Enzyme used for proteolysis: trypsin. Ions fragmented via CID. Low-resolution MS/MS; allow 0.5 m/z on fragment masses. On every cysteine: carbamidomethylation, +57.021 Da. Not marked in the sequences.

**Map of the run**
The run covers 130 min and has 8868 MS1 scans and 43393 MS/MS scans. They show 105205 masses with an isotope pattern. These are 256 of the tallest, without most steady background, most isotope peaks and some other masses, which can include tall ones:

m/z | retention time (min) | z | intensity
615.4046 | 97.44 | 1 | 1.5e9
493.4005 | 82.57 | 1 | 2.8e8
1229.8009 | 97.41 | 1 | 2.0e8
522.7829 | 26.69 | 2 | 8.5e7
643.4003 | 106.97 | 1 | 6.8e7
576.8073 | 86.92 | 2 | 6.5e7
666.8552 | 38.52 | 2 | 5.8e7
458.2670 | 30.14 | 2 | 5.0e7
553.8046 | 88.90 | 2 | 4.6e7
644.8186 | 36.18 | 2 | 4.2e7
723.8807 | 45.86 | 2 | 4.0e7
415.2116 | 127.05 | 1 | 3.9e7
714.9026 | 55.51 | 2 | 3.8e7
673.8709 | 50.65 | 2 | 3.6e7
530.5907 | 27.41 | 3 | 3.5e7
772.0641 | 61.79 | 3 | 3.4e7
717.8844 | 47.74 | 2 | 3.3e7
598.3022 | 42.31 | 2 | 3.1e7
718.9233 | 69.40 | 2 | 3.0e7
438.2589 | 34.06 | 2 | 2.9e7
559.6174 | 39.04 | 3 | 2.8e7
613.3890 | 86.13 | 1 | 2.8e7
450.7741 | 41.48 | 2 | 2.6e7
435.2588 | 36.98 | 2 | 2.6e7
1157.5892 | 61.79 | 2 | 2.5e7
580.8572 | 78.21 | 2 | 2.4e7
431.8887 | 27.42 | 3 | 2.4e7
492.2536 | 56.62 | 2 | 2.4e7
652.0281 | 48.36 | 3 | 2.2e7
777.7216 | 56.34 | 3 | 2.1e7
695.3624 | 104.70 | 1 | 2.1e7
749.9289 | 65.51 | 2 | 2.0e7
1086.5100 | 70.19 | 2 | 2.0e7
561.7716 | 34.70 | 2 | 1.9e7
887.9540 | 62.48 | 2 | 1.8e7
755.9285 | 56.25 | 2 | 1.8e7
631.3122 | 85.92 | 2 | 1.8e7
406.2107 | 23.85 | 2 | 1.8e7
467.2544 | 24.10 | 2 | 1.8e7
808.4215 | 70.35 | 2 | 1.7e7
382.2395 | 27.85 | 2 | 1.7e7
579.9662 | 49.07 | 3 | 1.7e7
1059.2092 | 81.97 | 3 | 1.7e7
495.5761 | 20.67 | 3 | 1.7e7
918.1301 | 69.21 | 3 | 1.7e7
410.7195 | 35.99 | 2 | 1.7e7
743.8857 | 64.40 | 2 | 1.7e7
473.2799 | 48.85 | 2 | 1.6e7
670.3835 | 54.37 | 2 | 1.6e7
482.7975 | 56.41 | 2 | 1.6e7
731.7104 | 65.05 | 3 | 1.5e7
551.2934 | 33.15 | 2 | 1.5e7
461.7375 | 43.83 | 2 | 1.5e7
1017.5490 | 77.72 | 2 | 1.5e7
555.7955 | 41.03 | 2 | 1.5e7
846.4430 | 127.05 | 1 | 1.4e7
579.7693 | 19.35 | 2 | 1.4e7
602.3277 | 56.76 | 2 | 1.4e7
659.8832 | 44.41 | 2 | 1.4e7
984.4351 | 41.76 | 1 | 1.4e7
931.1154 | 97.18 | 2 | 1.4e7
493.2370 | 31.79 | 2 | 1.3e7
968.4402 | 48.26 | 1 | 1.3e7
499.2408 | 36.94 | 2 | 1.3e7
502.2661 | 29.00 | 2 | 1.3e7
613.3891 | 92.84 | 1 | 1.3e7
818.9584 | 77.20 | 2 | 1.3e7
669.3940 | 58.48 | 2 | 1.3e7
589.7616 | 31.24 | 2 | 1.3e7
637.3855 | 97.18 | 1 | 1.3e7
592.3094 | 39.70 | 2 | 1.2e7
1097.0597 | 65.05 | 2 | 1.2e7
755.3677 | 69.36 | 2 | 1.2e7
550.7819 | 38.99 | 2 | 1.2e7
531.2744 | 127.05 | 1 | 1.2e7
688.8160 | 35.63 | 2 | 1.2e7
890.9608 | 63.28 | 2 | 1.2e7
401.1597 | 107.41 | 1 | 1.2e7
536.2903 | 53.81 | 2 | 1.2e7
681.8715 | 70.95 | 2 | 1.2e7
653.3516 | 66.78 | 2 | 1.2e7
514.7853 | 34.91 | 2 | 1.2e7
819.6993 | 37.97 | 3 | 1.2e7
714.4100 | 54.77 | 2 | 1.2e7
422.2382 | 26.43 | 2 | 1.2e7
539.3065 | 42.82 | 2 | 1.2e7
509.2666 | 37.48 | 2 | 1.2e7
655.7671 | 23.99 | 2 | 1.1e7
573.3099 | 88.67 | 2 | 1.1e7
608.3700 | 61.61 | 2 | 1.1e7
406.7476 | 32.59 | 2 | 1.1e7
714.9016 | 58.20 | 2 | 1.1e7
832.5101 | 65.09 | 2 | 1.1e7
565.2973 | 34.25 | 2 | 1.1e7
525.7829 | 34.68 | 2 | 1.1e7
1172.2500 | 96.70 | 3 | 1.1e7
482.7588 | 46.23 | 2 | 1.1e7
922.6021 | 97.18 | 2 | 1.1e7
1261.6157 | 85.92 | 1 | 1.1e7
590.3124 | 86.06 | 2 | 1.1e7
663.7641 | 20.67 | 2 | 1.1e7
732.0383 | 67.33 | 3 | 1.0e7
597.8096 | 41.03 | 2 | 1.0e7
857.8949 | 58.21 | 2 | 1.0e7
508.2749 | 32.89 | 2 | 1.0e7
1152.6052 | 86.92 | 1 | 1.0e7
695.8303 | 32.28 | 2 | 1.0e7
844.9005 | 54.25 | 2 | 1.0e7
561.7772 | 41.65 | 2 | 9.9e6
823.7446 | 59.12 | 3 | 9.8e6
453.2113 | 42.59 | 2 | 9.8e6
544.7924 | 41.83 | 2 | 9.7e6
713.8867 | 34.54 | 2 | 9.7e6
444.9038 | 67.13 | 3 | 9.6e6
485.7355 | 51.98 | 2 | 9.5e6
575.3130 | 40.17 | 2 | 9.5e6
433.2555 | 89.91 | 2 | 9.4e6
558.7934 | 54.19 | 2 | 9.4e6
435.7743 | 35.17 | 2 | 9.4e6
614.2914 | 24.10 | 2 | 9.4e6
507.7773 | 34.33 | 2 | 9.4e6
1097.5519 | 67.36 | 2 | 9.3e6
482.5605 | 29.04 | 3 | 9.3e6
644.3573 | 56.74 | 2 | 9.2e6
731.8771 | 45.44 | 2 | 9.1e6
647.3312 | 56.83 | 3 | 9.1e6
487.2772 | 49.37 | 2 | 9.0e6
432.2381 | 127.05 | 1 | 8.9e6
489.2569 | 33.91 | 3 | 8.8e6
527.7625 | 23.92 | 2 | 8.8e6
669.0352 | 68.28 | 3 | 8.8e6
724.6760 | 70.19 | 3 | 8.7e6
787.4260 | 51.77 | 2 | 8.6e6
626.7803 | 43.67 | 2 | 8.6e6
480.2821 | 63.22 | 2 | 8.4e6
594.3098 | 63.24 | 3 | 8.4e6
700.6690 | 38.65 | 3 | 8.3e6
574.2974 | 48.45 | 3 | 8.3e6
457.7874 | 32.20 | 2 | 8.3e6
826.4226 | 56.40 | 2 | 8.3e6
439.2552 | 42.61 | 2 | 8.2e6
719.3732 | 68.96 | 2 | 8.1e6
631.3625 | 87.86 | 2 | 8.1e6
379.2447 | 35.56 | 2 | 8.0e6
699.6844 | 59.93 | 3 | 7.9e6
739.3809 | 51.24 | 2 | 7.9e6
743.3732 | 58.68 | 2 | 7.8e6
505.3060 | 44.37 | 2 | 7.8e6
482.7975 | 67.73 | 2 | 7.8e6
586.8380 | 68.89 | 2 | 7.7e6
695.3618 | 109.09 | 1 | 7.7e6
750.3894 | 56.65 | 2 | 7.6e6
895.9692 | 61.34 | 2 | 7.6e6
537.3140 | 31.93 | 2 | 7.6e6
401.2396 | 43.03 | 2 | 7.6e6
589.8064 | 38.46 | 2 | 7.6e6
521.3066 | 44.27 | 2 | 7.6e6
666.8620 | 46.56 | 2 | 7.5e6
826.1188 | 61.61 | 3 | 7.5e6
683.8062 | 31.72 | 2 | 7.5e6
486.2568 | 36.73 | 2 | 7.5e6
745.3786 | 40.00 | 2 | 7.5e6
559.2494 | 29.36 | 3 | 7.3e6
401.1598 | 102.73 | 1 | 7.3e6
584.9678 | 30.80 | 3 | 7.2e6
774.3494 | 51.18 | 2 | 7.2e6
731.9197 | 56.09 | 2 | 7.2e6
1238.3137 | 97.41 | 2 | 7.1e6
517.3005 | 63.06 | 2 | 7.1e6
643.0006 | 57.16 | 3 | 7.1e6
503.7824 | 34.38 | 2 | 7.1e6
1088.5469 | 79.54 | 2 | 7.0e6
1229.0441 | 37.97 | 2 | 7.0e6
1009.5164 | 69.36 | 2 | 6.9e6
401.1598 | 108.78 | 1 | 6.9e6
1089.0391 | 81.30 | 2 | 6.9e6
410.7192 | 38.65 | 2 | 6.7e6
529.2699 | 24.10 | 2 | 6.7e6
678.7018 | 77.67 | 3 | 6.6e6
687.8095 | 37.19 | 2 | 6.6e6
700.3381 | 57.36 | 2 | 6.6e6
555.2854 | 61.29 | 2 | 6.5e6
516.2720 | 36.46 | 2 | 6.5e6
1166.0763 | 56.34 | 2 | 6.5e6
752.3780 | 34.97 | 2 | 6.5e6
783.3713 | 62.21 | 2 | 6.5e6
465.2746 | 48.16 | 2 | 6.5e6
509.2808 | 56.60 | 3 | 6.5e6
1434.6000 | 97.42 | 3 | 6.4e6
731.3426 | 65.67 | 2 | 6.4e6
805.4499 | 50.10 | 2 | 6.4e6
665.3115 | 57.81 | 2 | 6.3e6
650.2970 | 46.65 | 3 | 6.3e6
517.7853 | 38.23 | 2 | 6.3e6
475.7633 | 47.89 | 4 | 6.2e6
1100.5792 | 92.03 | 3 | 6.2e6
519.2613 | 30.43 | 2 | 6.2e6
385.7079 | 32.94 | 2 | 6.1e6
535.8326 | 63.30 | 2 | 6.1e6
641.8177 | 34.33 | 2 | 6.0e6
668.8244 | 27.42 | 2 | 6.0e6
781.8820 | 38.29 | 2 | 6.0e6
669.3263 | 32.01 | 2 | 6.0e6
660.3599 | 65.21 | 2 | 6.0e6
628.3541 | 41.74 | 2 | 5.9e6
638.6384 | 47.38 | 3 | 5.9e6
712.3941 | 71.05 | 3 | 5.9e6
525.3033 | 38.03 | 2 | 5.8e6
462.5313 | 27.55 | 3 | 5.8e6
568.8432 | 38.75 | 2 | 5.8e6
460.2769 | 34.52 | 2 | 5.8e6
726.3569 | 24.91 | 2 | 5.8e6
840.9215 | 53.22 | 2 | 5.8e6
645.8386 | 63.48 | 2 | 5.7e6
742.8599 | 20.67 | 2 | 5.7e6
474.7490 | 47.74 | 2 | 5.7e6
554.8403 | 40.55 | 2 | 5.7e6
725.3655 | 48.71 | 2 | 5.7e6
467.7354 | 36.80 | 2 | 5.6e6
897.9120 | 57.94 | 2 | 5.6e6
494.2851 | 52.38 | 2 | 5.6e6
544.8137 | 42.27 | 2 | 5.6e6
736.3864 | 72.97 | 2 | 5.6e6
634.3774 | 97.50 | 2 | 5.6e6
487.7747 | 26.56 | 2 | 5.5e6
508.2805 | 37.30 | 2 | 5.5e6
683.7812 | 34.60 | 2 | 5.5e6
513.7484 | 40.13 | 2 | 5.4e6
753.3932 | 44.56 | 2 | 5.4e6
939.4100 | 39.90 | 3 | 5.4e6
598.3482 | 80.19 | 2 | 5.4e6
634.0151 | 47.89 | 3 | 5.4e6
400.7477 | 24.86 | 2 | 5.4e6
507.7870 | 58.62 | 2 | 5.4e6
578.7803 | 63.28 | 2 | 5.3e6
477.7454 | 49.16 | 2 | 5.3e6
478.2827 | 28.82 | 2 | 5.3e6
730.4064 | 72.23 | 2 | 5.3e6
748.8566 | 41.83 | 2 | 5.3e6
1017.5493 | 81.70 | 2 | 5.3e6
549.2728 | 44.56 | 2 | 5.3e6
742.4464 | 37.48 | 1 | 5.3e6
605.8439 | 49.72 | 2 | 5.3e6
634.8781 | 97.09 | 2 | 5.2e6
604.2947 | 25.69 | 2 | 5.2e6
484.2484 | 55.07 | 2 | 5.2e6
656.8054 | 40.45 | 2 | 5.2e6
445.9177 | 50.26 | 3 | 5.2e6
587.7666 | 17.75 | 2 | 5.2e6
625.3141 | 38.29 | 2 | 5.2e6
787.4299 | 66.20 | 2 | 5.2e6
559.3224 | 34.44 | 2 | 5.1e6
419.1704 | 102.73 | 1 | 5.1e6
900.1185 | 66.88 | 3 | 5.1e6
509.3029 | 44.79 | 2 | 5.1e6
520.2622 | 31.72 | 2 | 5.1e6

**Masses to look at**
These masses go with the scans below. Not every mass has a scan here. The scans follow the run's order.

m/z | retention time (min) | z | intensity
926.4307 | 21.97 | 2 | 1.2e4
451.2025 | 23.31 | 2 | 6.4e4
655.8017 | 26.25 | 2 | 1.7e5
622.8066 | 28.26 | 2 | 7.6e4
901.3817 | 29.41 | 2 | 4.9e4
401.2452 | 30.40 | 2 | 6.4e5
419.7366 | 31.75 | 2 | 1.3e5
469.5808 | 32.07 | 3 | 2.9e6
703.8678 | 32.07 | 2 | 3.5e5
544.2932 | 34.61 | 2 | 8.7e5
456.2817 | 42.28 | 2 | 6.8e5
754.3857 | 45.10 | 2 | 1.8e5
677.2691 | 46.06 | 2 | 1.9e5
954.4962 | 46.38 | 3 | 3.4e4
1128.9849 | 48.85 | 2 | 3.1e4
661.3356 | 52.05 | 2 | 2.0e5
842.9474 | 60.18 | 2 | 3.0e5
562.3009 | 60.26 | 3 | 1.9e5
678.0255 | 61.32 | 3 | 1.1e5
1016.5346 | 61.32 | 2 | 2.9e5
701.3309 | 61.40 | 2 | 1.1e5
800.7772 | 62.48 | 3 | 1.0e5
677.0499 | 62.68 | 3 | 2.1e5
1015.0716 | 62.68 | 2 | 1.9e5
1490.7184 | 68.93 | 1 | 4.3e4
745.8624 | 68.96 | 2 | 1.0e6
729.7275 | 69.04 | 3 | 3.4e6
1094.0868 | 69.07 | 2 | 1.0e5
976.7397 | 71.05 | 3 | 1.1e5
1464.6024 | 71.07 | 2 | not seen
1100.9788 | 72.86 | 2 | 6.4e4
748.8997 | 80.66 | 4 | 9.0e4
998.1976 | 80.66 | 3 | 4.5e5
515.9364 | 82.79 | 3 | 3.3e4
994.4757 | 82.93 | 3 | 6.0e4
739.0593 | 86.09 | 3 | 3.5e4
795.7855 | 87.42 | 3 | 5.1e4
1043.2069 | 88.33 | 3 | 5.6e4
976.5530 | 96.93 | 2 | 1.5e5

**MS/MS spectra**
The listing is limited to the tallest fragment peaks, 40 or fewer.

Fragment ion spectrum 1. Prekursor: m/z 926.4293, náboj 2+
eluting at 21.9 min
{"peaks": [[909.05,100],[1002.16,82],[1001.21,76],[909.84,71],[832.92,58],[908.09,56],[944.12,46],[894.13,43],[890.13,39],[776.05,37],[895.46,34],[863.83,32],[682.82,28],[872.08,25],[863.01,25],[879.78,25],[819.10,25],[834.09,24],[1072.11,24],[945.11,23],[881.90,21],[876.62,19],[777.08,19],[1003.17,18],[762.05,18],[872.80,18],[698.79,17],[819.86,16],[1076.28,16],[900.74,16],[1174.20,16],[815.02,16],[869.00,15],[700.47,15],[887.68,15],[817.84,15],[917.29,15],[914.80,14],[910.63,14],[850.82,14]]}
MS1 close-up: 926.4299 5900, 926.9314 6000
Peaks accounted for:
- y10, 1001.21
- b11, 908.09
- y9, 944.12
- b11-H2O, 890.13
- y7, 776.05
- y11, 1072.11
- y9 isotope, 945.11
- y7 isotope, 777.08
- b9-H2O, 762.05
- b13, 1076.28
- precursor-H2O 2+, 917.29
Proposed peptides:
1. TSGSGTSTTAGPAPNATAM(+15.99)R - low

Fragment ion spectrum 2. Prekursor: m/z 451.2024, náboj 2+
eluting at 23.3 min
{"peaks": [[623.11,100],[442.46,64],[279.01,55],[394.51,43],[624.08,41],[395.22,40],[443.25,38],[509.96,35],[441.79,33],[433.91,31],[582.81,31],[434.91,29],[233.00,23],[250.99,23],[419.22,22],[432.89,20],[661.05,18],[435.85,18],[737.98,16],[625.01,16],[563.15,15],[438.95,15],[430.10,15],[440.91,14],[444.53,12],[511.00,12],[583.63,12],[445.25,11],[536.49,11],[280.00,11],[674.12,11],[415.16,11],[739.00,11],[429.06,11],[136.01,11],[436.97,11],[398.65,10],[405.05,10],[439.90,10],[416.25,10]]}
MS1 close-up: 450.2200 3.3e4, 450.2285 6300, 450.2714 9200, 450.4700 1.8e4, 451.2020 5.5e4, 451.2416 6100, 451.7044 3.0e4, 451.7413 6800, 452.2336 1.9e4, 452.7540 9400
Peaks accounted for:
- y5, 623.11
- precursor-H2O 2+, 442.46
- b2, 279.01
- y5 isotope, 624.08
- y3, 395.22
- y4, 509.96
- a2, 250.99
- y6, 737.98
- y4 isotope, 511.00
Proposed peptides:
1. YDIDM(+15.99)TK - moderate

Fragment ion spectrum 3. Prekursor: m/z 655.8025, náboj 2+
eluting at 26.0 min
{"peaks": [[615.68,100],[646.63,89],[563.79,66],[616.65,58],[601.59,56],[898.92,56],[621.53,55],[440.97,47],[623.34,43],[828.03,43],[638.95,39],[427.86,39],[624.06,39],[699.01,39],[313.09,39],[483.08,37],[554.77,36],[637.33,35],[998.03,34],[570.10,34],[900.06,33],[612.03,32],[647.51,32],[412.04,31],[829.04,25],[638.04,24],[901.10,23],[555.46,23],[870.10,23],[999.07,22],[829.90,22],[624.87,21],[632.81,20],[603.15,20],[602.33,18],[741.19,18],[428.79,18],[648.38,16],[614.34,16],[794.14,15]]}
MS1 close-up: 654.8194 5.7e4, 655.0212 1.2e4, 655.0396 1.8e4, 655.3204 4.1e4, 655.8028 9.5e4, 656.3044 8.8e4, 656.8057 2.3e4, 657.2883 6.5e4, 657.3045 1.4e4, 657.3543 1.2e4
Peaks accounted for:
- precursor-H2O 2+, 646.63
- y9 2+, 563.79
- y7, 898.92
- y3, 440.97
- y6, 828.03
- y5, 699.01
- b3, 313.09
- b5, 483.08
- y8, 998.03
- y4, 570.10
- y7 isotope, 900.06
- b6, 612.03
- b4, 412.04
- y6 isotope, 829.04
- b8, 870.10
- y8 isotope, 999.07
- b7, 741.19
Proposed peptides:
1. ALQVAEEEM(+15.99)M(+15.99)K - very high

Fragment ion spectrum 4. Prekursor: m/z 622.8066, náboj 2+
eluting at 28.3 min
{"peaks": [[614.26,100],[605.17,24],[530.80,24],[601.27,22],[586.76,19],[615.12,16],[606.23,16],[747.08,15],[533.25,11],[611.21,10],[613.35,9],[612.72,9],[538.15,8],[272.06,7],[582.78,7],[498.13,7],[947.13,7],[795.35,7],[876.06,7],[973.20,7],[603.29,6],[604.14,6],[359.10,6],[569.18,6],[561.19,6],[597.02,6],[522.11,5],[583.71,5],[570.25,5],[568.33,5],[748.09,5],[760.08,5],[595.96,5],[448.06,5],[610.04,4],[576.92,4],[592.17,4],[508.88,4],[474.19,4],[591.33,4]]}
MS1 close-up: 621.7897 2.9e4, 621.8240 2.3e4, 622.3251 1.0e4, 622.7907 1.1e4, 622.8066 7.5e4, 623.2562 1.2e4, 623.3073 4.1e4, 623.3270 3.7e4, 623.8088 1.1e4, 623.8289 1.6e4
Peaks accounted for:
- y10 2+, 530.80
- y7, 747.08
- precursor-H2O 2+, 613.35
- y2, 272.06
- b5, 498.13
- y9, 947.13
- y8, 876.06
- b10, 973.20
- y3, 359.10
- y7 isotope, 748.09
- y9 2+, 474.19
Proposed peptides:
1. ALLAEGNCGSPR - high
2. ALIAEGNCGSPR - very low

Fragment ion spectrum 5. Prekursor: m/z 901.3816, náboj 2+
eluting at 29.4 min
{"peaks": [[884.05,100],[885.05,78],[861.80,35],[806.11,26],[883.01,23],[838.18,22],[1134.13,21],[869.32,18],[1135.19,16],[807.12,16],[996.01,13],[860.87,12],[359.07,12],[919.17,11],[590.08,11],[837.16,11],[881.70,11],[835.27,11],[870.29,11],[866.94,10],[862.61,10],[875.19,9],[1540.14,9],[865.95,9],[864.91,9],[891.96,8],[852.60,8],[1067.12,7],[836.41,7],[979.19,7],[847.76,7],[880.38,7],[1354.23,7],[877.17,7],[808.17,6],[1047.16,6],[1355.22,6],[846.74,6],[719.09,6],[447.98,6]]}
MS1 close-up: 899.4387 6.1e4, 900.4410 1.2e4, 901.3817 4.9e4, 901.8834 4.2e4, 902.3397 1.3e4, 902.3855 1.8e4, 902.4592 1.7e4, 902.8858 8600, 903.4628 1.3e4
Peaks accounted for:
- y8, 806.11
- b8, 883.01
- y11, 1134.13
- y11 isotope, 1135.19
- y8 isotope, 807.12
- b9, 996.01
- y3, 359.07
- y9, 919.17
- y6, 590.08
- y16-H2O 2+, 835.27
- b8-NH3, 865.95
- b8-H2O, 864.91
- b9-NH3, 979.19
- y13, 1354.23
- y10, 1047.16
- y13 isotope, 1355.22
- y7, 719.09
- b4, 447.98
Proposed peptides:
1. NM(+15.99)ADGYSQISESGSPDK - very high

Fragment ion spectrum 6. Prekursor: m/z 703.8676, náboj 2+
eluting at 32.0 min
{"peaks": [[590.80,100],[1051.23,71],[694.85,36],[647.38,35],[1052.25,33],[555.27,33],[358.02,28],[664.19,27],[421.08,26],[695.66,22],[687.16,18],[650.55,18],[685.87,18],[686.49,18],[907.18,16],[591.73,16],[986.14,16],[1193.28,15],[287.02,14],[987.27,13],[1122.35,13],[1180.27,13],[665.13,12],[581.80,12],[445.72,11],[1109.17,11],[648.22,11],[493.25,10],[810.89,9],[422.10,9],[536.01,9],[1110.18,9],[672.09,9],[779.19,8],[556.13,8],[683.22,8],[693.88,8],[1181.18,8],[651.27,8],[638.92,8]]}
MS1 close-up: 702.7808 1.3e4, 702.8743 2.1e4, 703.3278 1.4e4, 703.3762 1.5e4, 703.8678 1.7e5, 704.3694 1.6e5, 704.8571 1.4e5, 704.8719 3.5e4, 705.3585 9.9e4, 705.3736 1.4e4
Peaks accounted for:
- y10 2+, 590.80
- precursor-H2O 2+, 694.85
- y11 2+, 647.38
- y9 2+, 555.27
- y5, 664.19
- y3, 421.08
- y7, 907.18
- b9, 986.14
- y10, 1180.27
- y5 isotope, 665.13
- y9, 1109.17
- y3 isotope, 422.10
- y4, 536.01
- y9 isotope, 1110.18
- y6, 779.19
- y10 isotope, 1181.18
- y11-NH3 2+, 638.92
Proposed peptides:
1. ILASDQDKDFVR - very high

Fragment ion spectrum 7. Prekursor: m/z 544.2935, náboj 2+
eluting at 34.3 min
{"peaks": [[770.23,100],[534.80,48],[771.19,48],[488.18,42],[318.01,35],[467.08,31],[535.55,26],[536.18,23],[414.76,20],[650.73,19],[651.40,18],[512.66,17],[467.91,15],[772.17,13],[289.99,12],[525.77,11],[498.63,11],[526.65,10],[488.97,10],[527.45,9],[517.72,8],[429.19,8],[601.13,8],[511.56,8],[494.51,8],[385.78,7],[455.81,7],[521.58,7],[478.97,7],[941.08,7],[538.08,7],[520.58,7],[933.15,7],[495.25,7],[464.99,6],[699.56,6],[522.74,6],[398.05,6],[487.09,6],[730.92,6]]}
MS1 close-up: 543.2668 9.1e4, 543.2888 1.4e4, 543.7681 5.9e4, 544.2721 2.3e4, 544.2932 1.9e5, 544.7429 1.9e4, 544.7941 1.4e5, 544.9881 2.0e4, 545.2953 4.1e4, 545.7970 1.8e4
Peaks accounted for:
- y7, 770.23
- precursor-H2O 2+, 534.80
- y7 isotope, 771.19
- b3, 318.01
- y8 2+, 467.08
- a3, 289.99
- b6, 601.13
- y7 2+, 385.78
- b4-NH3, 398.05
- y4, 487.09
Proposed peptides:
1. GPYPADQVIK - very high

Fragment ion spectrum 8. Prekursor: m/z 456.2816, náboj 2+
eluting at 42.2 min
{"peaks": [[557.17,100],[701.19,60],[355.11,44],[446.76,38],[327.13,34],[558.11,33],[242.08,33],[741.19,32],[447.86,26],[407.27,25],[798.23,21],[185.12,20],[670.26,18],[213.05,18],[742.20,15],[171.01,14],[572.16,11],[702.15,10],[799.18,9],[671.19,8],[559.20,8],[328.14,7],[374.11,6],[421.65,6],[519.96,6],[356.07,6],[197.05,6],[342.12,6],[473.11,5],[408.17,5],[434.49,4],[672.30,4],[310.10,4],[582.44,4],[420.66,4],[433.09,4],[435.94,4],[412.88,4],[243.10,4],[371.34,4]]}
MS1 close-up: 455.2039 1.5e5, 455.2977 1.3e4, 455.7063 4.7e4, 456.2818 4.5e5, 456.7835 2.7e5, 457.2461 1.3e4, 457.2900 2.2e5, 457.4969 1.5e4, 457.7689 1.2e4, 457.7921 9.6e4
Peaks accounted for:
- y5, 557.17
- b4, 355.11
- y5 isotope, 558.11
- b3 or y2-H2O, 242.08
- y7, 741.19
- y8, 798.23
- y6, 670.26
- y7 isotope, 742.20
- b2, 171.01
- y8 isotope, 799.18
- y6 isotope, 671.19
- b4 isotope, 356.07
- y7 2+, 371.34
Proposed peptides:
1. LGALPEALK - very high

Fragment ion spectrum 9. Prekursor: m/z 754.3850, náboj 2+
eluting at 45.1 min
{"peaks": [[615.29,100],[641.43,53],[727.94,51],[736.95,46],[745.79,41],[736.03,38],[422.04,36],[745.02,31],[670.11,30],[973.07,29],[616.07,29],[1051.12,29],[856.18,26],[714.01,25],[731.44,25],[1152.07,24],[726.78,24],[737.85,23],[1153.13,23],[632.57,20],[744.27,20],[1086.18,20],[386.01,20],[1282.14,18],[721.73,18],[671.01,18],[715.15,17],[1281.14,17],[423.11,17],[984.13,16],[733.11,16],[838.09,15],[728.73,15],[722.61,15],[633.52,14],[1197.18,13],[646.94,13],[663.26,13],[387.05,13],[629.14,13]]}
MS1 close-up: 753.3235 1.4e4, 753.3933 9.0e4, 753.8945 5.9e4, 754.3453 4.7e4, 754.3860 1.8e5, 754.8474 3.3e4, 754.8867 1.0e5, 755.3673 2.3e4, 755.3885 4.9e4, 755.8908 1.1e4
Peaks accounted for:
- y11 2+, 641.43
- y3, 422.04
- precursor-H2O 2+, 745.02
- b9, 973.07
- y9, 1051.12
- y10, 1152.07
- b10, 1086.18
- y11, 1281.14
- y5, 663.26
- b6, 629.14
Proposed peptides:
1. LIETGDSEQIFQK - very high

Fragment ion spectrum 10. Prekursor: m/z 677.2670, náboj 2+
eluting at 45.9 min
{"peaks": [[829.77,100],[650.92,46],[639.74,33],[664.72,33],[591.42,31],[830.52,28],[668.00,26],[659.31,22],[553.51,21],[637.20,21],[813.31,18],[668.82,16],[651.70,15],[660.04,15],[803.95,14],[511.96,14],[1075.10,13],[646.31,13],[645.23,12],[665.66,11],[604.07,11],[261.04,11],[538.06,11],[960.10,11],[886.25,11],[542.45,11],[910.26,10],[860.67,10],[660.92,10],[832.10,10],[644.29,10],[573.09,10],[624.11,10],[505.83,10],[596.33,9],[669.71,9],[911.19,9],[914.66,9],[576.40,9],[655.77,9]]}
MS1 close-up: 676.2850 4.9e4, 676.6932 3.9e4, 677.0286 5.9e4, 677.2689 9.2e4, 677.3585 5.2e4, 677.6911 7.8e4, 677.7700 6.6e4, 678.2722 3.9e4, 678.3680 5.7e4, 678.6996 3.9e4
Peaks accounted for:
- b6-H2O, 650.92
- y9, 1075.10
- y4, 538.06
- y8, 960.10
- y6, 832.10
Proposed peptides:
1. YDDGAM(+15.99)FFDEK - very high

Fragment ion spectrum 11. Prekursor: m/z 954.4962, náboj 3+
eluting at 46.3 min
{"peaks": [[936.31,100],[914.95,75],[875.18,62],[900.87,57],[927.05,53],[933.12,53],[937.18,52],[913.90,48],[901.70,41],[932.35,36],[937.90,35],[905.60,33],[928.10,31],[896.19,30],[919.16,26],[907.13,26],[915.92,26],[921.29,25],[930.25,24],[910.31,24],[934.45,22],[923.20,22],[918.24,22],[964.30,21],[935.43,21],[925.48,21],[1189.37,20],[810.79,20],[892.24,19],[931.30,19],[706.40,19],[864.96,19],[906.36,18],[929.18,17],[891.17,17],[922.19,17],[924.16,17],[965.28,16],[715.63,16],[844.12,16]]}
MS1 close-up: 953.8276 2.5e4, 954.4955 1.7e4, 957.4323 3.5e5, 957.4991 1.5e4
Peaks accounted for: none
Proposed peptides: no reliable match

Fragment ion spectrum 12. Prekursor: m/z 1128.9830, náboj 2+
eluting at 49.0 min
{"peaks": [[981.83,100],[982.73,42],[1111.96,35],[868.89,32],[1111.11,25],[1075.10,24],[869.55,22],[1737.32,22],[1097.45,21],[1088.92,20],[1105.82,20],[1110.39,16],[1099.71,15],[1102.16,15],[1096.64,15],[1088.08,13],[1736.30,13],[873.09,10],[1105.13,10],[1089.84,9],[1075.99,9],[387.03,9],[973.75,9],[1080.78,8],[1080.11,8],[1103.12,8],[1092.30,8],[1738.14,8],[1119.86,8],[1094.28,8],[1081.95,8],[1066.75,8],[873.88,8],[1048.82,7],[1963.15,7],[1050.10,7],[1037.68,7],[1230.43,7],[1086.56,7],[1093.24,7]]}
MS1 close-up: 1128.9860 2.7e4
Peaks accounted for: none
Proposed peptides: unknown

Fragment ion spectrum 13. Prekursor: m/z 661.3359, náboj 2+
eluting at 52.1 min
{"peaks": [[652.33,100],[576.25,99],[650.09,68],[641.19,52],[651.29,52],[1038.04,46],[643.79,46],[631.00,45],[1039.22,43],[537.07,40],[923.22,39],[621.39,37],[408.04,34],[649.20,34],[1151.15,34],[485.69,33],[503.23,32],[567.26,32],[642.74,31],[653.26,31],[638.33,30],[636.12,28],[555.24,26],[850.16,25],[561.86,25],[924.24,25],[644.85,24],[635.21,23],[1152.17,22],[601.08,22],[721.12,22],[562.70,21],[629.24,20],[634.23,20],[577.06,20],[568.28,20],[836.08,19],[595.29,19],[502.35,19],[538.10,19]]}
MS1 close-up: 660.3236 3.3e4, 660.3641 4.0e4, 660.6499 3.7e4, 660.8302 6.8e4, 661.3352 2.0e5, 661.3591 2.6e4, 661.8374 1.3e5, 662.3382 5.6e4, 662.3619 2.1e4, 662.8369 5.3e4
Peaks accounted for:
- precursor-H2O 2+, 652.33
- y11 2+, 576.25
- y6, 650.09
- y5, 537.07
- y9, 923.22
- y4, 408.04
- y11, 1151.15
- y9 isotope, 924.24
- y11 isotope, 1152.17
- b6, 601.08
- y7, 721.12
- y8, 836.08
- y5 isotope, 538.10
Proposed peptides:
1. VALDSDALEFGGK - very high

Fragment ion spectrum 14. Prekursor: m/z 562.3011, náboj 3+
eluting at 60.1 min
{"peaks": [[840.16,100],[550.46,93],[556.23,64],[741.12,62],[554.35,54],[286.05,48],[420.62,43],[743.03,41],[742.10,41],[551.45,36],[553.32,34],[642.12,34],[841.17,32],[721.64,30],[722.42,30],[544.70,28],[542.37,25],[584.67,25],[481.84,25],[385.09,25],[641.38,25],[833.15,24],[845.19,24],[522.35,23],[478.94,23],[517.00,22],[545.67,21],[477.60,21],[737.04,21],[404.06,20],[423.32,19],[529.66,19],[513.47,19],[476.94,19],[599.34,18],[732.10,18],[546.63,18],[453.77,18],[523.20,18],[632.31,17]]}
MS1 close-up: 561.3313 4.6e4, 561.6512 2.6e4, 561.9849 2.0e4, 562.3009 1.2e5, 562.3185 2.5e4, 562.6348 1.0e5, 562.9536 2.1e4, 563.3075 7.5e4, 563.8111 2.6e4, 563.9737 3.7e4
Peaks accounted for:
- b8, 840.16
- b7 or b14 2+, 741.12
- b8 2+, 420.62
- b8 isotope, 841.17
- b11 2+, 584.67
- b12 2+, 641.38
- y8, 845.19
- y5, 517.00
- b9 2+, 477.60
- y4, 404.06
- y8 2+, 423.32
- y7, 732.10
- b12-H2O 2+, 632.31
Proposed peptides:
1. ADQIQNAVINTIAEGK - high

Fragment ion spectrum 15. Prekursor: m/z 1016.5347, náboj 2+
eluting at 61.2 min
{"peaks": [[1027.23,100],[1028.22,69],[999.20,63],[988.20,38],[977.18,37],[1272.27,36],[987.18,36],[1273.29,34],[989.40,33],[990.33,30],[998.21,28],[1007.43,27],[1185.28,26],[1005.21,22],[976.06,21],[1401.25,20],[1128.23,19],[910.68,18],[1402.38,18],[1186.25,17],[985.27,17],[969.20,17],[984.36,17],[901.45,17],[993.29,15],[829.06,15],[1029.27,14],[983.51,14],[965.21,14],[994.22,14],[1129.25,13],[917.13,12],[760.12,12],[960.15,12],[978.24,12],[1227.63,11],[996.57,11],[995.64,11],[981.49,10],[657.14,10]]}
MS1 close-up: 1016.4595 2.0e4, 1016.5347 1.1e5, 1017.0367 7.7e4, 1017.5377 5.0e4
Peaks accounted for:
- y9, 1027.23
- y9 isotope, 1028.22
- y12, 1272.27
- b10-H2O, 987.18
- y12 isotope, 1273.29
- precursor-H2O 2+, 1007.43
- y11, 1185.28
- b10, 1005.21
- y13, 1401.25
- y10, 1128.23
- y13 isotope, 1402.38
- y11 isotope, 1186.25
- b8-H2O, 829.06
- y10 isotope, 1129.25
- b7, 760.12
Proposed peptides:
1. IVGTFLESGTPEENNLIAK - high

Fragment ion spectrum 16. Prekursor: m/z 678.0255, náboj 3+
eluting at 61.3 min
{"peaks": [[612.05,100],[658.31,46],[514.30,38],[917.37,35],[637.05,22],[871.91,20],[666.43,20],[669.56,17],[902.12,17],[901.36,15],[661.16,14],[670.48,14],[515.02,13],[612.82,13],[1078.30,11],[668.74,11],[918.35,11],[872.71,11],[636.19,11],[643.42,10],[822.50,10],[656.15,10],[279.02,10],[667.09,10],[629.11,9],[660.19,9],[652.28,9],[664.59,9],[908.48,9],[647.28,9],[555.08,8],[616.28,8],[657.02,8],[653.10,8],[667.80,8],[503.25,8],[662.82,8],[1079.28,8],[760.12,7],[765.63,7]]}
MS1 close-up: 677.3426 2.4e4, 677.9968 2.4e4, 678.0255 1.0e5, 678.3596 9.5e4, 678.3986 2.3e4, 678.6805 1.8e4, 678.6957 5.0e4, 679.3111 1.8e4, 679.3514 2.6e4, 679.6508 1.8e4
Peaks accounted for:
- y9 2+, 514.30
- y12 2+, 637.05
- y15-H2O 2+, 822.50
- b12 2+, 616.28
- b10 2+, 503.25
Proposed peptides:
1. IVGTFLESGTPEENNLIAK - low

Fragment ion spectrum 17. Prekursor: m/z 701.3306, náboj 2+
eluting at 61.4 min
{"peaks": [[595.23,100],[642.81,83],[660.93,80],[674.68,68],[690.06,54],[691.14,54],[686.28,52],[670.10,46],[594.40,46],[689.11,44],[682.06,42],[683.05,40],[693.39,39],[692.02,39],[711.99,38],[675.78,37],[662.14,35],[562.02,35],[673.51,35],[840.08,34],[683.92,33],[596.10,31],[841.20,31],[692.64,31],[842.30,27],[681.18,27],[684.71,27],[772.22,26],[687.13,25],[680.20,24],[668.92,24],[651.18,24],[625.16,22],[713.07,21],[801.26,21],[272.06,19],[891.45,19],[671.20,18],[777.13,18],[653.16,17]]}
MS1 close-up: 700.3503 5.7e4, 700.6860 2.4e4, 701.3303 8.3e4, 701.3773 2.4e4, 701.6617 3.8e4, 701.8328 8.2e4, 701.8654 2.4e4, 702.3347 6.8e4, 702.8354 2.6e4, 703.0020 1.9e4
Peaks accounted for:
- b6, 690.06
- y7, 711.99
- b5, 562.02
- y8, 840.08
- y6, 625.16
- y7 isotope, 713.07
- b7, 777.13
Proposed peptides:
1. VDSFIQSSGEYAV - high

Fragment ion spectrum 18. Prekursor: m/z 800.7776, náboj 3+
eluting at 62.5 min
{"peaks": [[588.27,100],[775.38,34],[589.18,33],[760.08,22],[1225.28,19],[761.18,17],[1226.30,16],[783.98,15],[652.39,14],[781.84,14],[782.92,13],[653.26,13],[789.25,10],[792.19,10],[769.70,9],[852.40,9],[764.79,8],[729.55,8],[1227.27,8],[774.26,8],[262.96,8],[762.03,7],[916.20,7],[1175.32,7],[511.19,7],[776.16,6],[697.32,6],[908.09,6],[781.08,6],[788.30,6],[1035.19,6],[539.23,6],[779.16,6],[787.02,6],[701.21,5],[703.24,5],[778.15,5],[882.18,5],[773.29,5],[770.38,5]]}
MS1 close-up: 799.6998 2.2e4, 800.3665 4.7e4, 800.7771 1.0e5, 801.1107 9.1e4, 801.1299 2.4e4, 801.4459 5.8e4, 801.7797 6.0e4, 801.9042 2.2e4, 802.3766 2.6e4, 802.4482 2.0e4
Peaks accounted for:
- y11 2+, 588.27
- y14 2+, 760.08
- y16 2+, 852.40
- y9 2+, 511.19
- b7, 697.32
Proposed peptides:
1. LATAVIQGQTIEPGPQPPNLLDK - high

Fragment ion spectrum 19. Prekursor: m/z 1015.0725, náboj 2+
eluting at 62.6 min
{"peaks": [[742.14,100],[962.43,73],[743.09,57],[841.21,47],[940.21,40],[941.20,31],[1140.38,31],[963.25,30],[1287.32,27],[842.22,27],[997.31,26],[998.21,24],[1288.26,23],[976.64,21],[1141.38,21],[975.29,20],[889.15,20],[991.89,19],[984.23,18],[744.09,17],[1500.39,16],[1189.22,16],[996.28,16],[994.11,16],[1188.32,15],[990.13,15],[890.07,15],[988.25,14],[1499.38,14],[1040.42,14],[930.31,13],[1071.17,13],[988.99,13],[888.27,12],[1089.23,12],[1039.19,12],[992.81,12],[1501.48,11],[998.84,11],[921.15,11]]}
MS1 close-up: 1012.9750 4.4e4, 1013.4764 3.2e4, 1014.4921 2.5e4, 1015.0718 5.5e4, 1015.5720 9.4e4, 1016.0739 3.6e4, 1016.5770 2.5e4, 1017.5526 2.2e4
Peaks accounted for:
- y7, 742.14
- y7 isotope, 743.09
- y8, 841.21
- y9, 940.21
- y11, 1140.38
- b12, 1287.32
- y8 isotope, 842.22
- b12 isotope, 1288.26
- y11 isotope, 1141.38
- b8, 889.15
- b11, 1188.32
- b9, 990.13
- b10, 1089.23
Proposed peptides:
1. IITSDPYVTVVVPQATVAR - high

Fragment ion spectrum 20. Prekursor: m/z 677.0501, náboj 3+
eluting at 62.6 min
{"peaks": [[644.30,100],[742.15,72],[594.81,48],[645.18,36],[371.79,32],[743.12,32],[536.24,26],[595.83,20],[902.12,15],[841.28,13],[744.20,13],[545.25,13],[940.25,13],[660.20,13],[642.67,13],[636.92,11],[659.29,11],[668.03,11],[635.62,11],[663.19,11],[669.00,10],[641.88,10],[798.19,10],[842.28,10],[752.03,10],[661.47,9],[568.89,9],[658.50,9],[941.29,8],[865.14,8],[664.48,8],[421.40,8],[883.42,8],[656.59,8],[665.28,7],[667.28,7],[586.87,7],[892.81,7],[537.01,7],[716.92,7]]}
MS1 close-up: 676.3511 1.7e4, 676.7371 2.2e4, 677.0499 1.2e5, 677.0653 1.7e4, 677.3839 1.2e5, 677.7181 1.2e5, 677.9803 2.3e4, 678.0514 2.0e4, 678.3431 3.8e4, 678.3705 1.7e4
The same neutral mass as scan 19, at another charge and at about the same time. Shared peaks include scan 19's y7, y8 and y9.
Peaks accounted for:
- b12 2+, 644.30
- y7, 742.15
- b11 2+, 594.81
- y7 2+, 371.79
- y7 isotope, 743.12
- b10-H2O 2+, 536.24
- y17 2+, 902.12
- y8, 841.28
- b10 2+, 545.25
- y9, 940.25
- y9 isotope, 941.29
- b17-H2O 2+, 883.42
Proposed peptides:
1. IITSDPYVTVVVPQATVAR - high

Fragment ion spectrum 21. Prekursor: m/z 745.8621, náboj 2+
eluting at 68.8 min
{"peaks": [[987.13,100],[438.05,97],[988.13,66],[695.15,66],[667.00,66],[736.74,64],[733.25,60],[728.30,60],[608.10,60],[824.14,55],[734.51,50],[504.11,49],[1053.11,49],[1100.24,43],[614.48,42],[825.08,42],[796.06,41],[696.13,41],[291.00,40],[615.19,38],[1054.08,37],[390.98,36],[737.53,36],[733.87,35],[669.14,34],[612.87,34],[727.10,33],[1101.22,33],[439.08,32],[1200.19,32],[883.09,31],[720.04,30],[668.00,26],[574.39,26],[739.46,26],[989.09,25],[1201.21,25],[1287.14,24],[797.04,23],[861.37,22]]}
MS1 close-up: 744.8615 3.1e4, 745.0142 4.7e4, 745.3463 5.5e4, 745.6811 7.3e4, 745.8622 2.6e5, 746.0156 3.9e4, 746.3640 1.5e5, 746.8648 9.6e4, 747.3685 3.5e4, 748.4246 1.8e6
Peaks accounted for:
- y9, 987.13
- y4, 438.05
- y9 isotope, 988.13
- y7, 695.15
- b5, 667.00
- precursor-H2O 2+, 736.74
- y6, 608.10
- y8, 824.14
- b4, 504.11
- b9, 1053.11
- y10, 1100.24
- y11 2+, 614.48
- b6, 796.06
- y3, 291.00
- b9 isotope, 1054.08
- b3, 390.98
- y10 isotope, 1101.22
- y4 isotope, 439.08
- b10, 1200.19
- b7, 883.09
- b5 isotope, 668.00
- b10 isotope, 1201.21
- b11, 1287.14
- b6 isotope, 797.04
Proposed peptides:
1. DFQLYESGIFSGK - very high

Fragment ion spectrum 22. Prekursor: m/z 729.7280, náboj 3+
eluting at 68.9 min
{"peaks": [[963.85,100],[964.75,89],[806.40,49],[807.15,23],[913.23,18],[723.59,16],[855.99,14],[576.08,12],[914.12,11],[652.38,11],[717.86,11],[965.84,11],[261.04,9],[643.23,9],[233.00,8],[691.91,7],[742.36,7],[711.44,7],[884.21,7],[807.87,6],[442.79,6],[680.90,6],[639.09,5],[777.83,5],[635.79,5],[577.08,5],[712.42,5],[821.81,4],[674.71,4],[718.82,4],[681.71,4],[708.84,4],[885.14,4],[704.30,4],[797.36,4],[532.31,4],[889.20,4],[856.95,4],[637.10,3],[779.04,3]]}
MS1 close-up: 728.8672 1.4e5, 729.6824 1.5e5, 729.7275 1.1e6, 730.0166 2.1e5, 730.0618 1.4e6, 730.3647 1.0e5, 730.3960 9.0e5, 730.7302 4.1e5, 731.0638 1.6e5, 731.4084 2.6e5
Peaks accounted for:
- y18 2+, 963.85
- y15 2+, 806.40
- y17 2+, 913.23
- precursor-H2O 3+, 723.59
- y16 2+, 855.99
- b5, 576.08
- b12 2+, 652.38
- b2, 261.04
- b12-H2O 2+ or y18 3+, 643.23
- a2, 233.00
- y13 2+, 742.36
- y8, 884.21
- y8 2+, 442.79
- y14 2+, 777.83
- b5 isotope, 577.08
- b15 2+, 821.81
- y8 isotope, 885.14
- b7, 704.30
Proposed peptides:
1. FITDVGATINRDPEIGDLLK - very high

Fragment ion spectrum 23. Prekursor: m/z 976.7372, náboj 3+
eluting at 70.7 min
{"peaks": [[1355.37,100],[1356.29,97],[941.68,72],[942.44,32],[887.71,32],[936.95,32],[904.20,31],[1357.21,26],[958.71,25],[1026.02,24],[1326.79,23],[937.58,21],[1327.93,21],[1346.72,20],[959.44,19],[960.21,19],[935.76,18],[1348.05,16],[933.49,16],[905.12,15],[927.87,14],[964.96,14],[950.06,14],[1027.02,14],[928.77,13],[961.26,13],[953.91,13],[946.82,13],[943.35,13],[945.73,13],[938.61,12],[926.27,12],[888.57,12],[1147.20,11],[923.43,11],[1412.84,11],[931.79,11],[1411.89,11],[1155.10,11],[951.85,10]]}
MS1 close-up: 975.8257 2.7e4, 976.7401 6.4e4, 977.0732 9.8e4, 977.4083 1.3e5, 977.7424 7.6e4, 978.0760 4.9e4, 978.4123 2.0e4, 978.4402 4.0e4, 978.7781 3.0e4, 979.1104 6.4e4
Peaks accounted for:
- b23 2+, 1355.37
- b15 2+, 887.71
- b17 2+, 1026.02
- b23-H2O 2+, 1346.72
Proposed peptides:
1. NEELAANYLLDHM(+15.99)DEFENEDDEGLS - low

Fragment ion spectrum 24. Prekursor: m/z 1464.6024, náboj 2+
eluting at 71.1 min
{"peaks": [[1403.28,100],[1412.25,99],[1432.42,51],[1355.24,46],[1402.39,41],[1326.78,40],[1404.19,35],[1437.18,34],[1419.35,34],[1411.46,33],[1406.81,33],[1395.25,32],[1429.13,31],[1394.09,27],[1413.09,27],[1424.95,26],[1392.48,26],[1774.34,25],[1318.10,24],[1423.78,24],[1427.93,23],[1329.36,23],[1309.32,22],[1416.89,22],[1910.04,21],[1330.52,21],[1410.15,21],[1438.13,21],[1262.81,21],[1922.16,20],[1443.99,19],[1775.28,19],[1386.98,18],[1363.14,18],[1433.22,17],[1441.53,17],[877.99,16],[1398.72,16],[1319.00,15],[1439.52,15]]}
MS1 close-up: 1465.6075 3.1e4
Peaks accounted for:
- b24 2+, 1412.25
- y12 or y24-H2O 2+, 1398.72
Proposed peptides:
1. NEELAANYLLDHM(+15.99)DEFENEDDEGLS - low
2. NEELAANYLLDHM(+15.99)DEFDNEEDEGLS - very low

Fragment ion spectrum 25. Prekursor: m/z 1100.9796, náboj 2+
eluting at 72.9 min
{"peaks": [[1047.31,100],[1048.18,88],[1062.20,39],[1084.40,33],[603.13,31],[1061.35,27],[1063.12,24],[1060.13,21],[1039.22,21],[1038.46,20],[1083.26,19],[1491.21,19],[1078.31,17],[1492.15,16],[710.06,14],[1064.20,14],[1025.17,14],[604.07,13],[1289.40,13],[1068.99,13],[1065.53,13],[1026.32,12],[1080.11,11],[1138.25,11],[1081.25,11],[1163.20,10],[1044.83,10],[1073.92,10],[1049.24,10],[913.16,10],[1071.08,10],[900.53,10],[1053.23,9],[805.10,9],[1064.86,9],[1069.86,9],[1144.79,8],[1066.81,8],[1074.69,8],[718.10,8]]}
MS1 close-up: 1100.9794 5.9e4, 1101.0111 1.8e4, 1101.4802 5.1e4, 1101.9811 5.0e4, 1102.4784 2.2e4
Peaks accounted for: none
Proposed peptides: no reliable match

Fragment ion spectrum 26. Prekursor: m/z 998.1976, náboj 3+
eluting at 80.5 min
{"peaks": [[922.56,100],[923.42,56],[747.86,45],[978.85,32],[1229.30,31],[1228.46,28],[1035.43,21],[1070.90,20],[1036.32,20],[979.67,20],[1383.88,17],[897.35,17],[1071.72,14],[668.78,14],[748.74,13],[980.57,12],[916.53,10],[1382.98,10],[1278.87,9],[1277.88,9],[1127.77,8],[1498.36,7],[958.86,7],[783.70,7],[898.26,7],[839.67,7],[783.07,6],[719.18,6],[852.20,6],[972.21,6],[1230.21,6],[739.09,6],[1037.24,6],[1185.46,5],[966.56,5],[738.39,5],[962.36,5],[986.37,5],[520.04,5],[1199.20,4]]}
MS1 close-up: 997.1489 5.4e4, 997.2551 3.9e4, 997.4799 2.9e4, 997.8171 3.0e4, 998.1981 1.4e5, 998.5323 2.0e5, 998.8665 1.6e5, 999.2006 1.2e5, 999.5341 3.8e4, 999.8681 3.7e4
Peaks accounted for:
- y27 3+, 922.56
- y15 2+, 747.86
- y19 2+, 978.85
- y24 2+, 1228.46
- y20 2+, 1035.43
- y21 2+, 1070.90
- y18 2+, 897.35
- y13 2+, 668.78
- y27-H2O 3+, 916.53
- y27 2+, 1382.98
- y25 2+, 1277.88
- y22 2+, 1127.77
- y16 2+, 783.70
- y17 2+, 839.67
- y14 2+, 719.18
- b8, 852.20
- b7, 739.09
- b5-NH3, 520.04
Proposed peptides:
1. LNPLVSDLALYDIAGTPGVAADVSHINTR - very high

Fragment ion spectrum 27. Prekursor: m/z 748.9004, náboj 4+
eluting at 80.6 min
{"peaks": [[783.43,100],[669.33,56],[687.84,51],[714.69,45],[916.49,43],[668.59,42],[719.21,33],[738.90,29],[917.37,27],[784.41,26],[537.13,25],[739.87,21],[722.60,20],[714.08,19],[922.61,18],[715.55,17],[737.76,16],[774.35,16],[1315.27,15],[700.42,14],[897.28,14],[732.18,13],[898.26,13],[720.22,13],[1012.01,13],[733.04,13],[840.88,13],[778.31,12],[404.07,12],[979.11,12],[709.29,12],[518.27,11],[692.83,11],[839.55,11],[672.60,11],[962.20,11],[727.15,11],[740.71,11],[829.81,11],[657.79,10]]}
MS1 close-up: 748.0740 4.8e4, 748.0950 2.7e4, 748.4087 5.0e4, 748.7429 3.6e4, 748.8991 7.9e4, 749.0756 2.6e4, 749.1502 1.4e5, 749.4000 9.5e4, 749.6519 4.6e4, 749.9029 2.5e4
The same neutral mass as scan 26, in a different charge state and at about the same time. The peaks in common include that scan's y14 2+, y16 2+, y19 2+ and y27 3+.
Peaks accounted for:
- y16 2+, 783.43
- y13 2+, 669.33
- y21 3+ or b13 2+, 714.69
- y14 2+, 719.21
- y15-H2O 2+, 738.90
- y27 3+, 922.61
- y18 2+ or b18-H2O 2+, 897.28
- b15 2+, 778.31
- y19 2+, 979.11
- y6-H2O, 709.29
- y6, 727.15
Proposed peptides:
1. LNPLVSDLALYDIAGTPGVAADVSHINTR - high

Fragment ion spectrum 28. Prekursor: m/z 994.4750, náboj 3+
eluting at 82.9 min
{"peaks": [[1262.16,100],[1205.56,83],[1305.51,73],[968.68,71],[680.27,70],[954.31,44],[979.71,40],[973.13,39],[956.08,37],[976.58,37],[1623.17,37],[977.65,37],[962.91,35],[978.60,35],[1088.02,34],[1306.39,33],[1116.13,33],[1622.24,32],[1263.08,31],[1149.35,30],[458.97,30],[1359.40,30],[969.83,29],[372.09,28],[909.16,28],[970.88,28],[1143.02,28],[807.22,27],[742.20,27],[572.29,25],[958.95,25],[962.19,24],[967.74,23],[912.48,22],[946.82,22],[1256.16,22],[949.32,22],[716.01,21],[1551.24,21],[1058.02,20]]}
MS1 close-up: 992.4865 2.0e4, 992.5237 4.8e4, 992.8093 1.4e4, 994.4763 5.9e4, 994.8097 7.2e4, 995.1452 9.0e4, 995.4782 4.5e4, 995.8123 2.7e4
Peaks accounted for:
- b23 2+, 1262.16
- b22 2+, 1205.56
- b24 2+, 1305.51
- y12 2+, 680.27
- y19 2+, 1088.02
- y10, 1149.35
- y4, 458.97
- y12, 1359.40
- y3, 372.09
- b8, 807.22
- y7, 742.20
- y5, 572.29
- y16 2+, 912.48
- y13 2+, 716.01
- b14, 1551.24
Proposed peptides:
1. TAGGPFYITSYDYDAPIDEYGLLSQPK - high

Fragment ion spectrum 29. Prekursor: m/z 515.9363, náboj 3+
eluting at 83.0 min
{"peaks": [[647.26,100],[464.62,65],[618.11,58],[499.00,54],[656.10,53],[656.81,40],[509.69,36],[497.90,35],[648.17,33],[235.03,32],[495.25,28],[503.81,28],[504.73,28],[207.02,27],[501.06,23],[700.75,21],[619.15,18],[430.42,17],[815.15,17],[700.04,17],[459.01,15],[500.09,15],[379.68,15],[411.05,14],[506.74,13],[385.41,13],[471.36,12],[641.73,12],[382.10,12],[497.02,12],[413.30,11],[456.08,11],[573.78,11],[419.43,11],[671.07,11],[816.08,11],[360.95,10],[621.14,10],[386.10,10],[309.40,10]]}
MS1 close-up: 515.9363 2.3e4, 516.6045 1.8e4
Peaks accounted for:
- b9 2+, 464.62
- y5, 618.11
- y12 2+, 656.10
- precursor-H2O 3+, 509.69
- b2, 235.03
- y9 2+, 503.81
- a2, 207.02
- y5 isotope, 619.15
- y8 2+, 430.42
- b8, 815.15
- b13 2+, 700.04
- b7 2+, 379.68
- b3, 382.10
- b8 isotope, 816.08
Proposed peptides:
1. SFFSAFAGLTEQIK - high

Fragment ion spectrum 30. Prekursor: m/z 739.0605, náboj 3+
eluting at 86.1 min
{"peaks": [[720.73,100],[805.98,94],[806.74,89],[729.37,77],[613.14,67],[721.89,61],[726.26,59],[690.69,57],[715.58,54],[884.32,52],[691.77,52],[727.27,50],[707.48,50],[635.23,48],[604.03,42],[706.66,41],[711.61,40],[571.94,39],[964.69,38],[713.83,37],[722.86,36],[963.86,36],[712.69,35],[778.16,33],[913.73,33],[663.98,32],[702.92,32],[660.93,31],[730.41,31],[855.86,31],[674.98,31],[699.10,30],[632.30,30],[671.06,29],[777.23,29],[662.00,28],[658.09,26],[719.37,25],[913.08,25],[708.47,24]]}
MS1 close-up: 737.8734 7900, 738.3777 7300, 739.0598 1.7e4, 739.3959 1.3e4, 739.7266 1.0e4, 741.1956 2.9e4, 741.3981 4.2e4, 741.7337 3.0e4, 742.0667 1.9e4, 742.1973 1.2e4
Peaks accounted for:
- y8, 884.32
- y11 2+, 635.23
- y18 2+, 963.86
- y14 2+, 778.16
- y17 2+, 913.73
- b17-H2O 2+, 913.08
Proposed peptides:
1. (+27.99)-FITDVGATINRDPEIGDLLK - very low

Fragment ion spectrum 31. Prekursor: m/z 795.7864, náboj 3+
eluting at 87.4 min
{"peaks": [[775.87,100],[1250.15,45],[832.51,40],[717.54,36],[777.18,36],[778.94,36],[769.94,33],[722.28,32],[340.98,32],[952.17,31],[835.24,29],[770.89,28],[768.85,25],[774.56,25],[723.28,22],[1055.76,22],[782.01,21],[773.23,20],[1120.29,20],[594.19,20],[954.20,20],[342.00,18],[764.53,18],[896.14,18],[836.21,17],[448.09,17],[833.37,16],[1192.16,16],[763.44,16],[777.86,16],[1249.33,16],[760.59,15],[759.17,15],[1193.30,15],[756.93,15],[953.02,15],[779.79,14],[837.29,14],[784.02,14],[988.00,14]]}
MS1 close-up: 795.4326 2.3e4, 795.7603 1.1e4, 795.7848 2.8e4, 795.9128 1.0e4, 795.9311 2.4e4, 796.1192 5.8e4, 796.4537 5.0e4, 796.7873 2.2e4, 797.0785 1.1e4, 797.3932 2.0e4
Peaks accounted for:
- y14 2+, 775.87
- y15 2+, 832.51
- b13 2+, 717.54
- b7, 722.28
- y9, 952.17
- b8, 835.24
- b20 2+, 1055.76
- b21 2+, 1120.29
- b8 isotope, 836.21
- y8 2+, 448.09
- y9 isotope, 953.02
Proposed peptides:
1. LGLEPLVIELDQLGPQGPQLQK - low

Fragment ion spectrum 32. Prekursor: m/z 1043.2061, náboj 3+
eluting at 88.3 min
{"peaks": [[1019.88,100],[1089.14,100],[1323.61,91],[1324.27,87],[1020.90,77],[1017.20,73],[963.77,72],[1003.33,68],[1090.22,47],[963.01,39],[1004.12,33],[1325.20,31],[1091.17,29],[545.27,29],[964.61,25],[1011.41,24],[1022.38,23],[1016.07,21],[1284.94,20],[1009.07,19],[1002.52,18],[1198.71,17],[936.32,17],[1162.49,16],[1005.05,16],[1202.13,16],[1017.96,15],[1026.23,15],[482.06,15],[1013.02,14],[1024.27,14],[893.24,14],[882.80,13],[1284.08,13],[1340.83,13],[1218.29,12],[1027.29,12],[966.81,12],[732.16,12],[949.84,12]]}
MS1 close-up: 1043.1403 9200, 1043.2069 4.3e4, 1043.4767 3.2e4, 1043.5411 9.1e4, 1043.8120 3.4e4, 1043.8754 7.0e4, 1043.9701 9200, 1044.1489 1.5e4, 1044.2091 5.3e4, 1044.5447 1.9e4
Peaks accounted for:
- b19 2+, 1019.88
- y24 2+, 1323.61
- b18 2+, 963.77
- y10 2+, 545.27
- y21 2+, 1162.49
- b5, 482.06
- y8, 893.24
- y24 3+, 882.80
Proposed peptides:
1. (-17.03)-QSAVIPLLDLAQQQHGGWLPVSAM(+15.99)NEVAR - low

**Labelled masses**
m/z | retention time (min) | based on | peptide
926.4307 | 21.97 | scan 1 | TSGSGTSTTAGPAPNATAM(+15.99)R (uncertain)
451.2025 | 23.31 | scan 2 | YDIDM(+15.99)TK (uncertain)
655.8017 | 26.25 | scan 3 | ALQVAEEEM(+15.99)M(+15.99)K
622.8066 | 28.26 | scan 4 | ALLAEGNCGSPR
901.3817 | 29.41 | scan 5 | NM(+15.99)ADGYSQISESGSPDK
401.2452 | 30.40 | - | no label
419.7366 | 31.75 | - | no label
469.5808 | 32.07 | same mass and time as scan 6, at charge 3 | ILASDQDKDFVR
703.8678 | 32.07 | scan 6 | ILASDQDKDFVR
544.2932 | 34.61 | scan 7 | GPYPADQVIK
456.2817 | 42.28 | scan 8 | LGALPEALK
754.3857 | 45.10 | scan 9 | LIETGDSEQIFQK
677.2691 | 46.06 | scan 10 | YDDGAM(+15.99)FFDEK
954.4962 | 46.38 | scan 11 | no label
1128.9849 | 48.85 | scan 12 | no label
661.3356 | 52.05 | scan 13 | VALDSDALEFGGK
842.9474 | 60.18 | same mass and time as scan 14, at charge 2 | ADQIQNAVINTIAEGK
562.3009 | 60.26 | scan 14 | ADQIQNAVINTIAEGK
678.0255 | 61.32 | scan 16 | IVGTFLESGTPEENNLIAK (uncertain)
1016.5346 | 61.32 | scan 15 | IVGTFLESGTPEENNLIAK
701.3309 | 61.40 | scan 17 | VDSFIQSSGEYAV
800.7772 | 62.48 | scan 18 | LATAVIQGQTIEPGPQPPNLLDK
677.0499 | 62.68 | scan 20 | IITSDPYVTVVVPQATVAR
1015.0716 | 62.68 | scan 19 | IITSDPYVTVVVPQATVAR
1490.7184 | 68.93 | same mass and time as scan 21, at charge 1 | DFQLYESGIFSGK
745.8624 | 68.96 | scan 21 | DFQLYESGIFSGK
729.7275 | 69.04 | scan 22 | FITDVGATINRDPEIGDLLK
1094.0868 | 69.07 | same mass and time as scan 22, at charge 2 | FITDVGATINRDPEIGDLLK
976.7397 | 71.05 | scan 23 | NEELAANYLLDHM(+15.99)DEFENEDDEGLS (uncertain)
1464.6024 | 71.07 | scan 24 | NEELAANYLLDHM(+15.99)DEFENEDDEGLS (uncertain)
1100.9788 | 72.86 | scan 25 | no label
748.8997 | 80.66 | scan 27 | LNPLVSDLALYDIAGTPGVAADVSHINTR
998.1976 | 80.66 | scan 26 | LNPLVSDLALYDIAGTPGVAADVSHINTR
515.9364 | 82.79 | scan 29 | SFFSAFAGLTEQIK
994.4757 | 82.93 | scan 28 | TAGGPFYITSYDYDAPIDEYGLLSQPK
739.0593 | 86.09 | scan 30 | (+27.99)-FITDVGATINRDPEIGDLLK (only a guess)
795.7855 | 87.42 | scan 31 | LGLEPLVIELDQLGPQGPQLQK (uncertain)
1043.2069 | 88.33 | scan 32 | (-17.03)-QSAVIPLLDLAQQQHGGWLPVSAM(+15.99)NEVAR (uncertain)
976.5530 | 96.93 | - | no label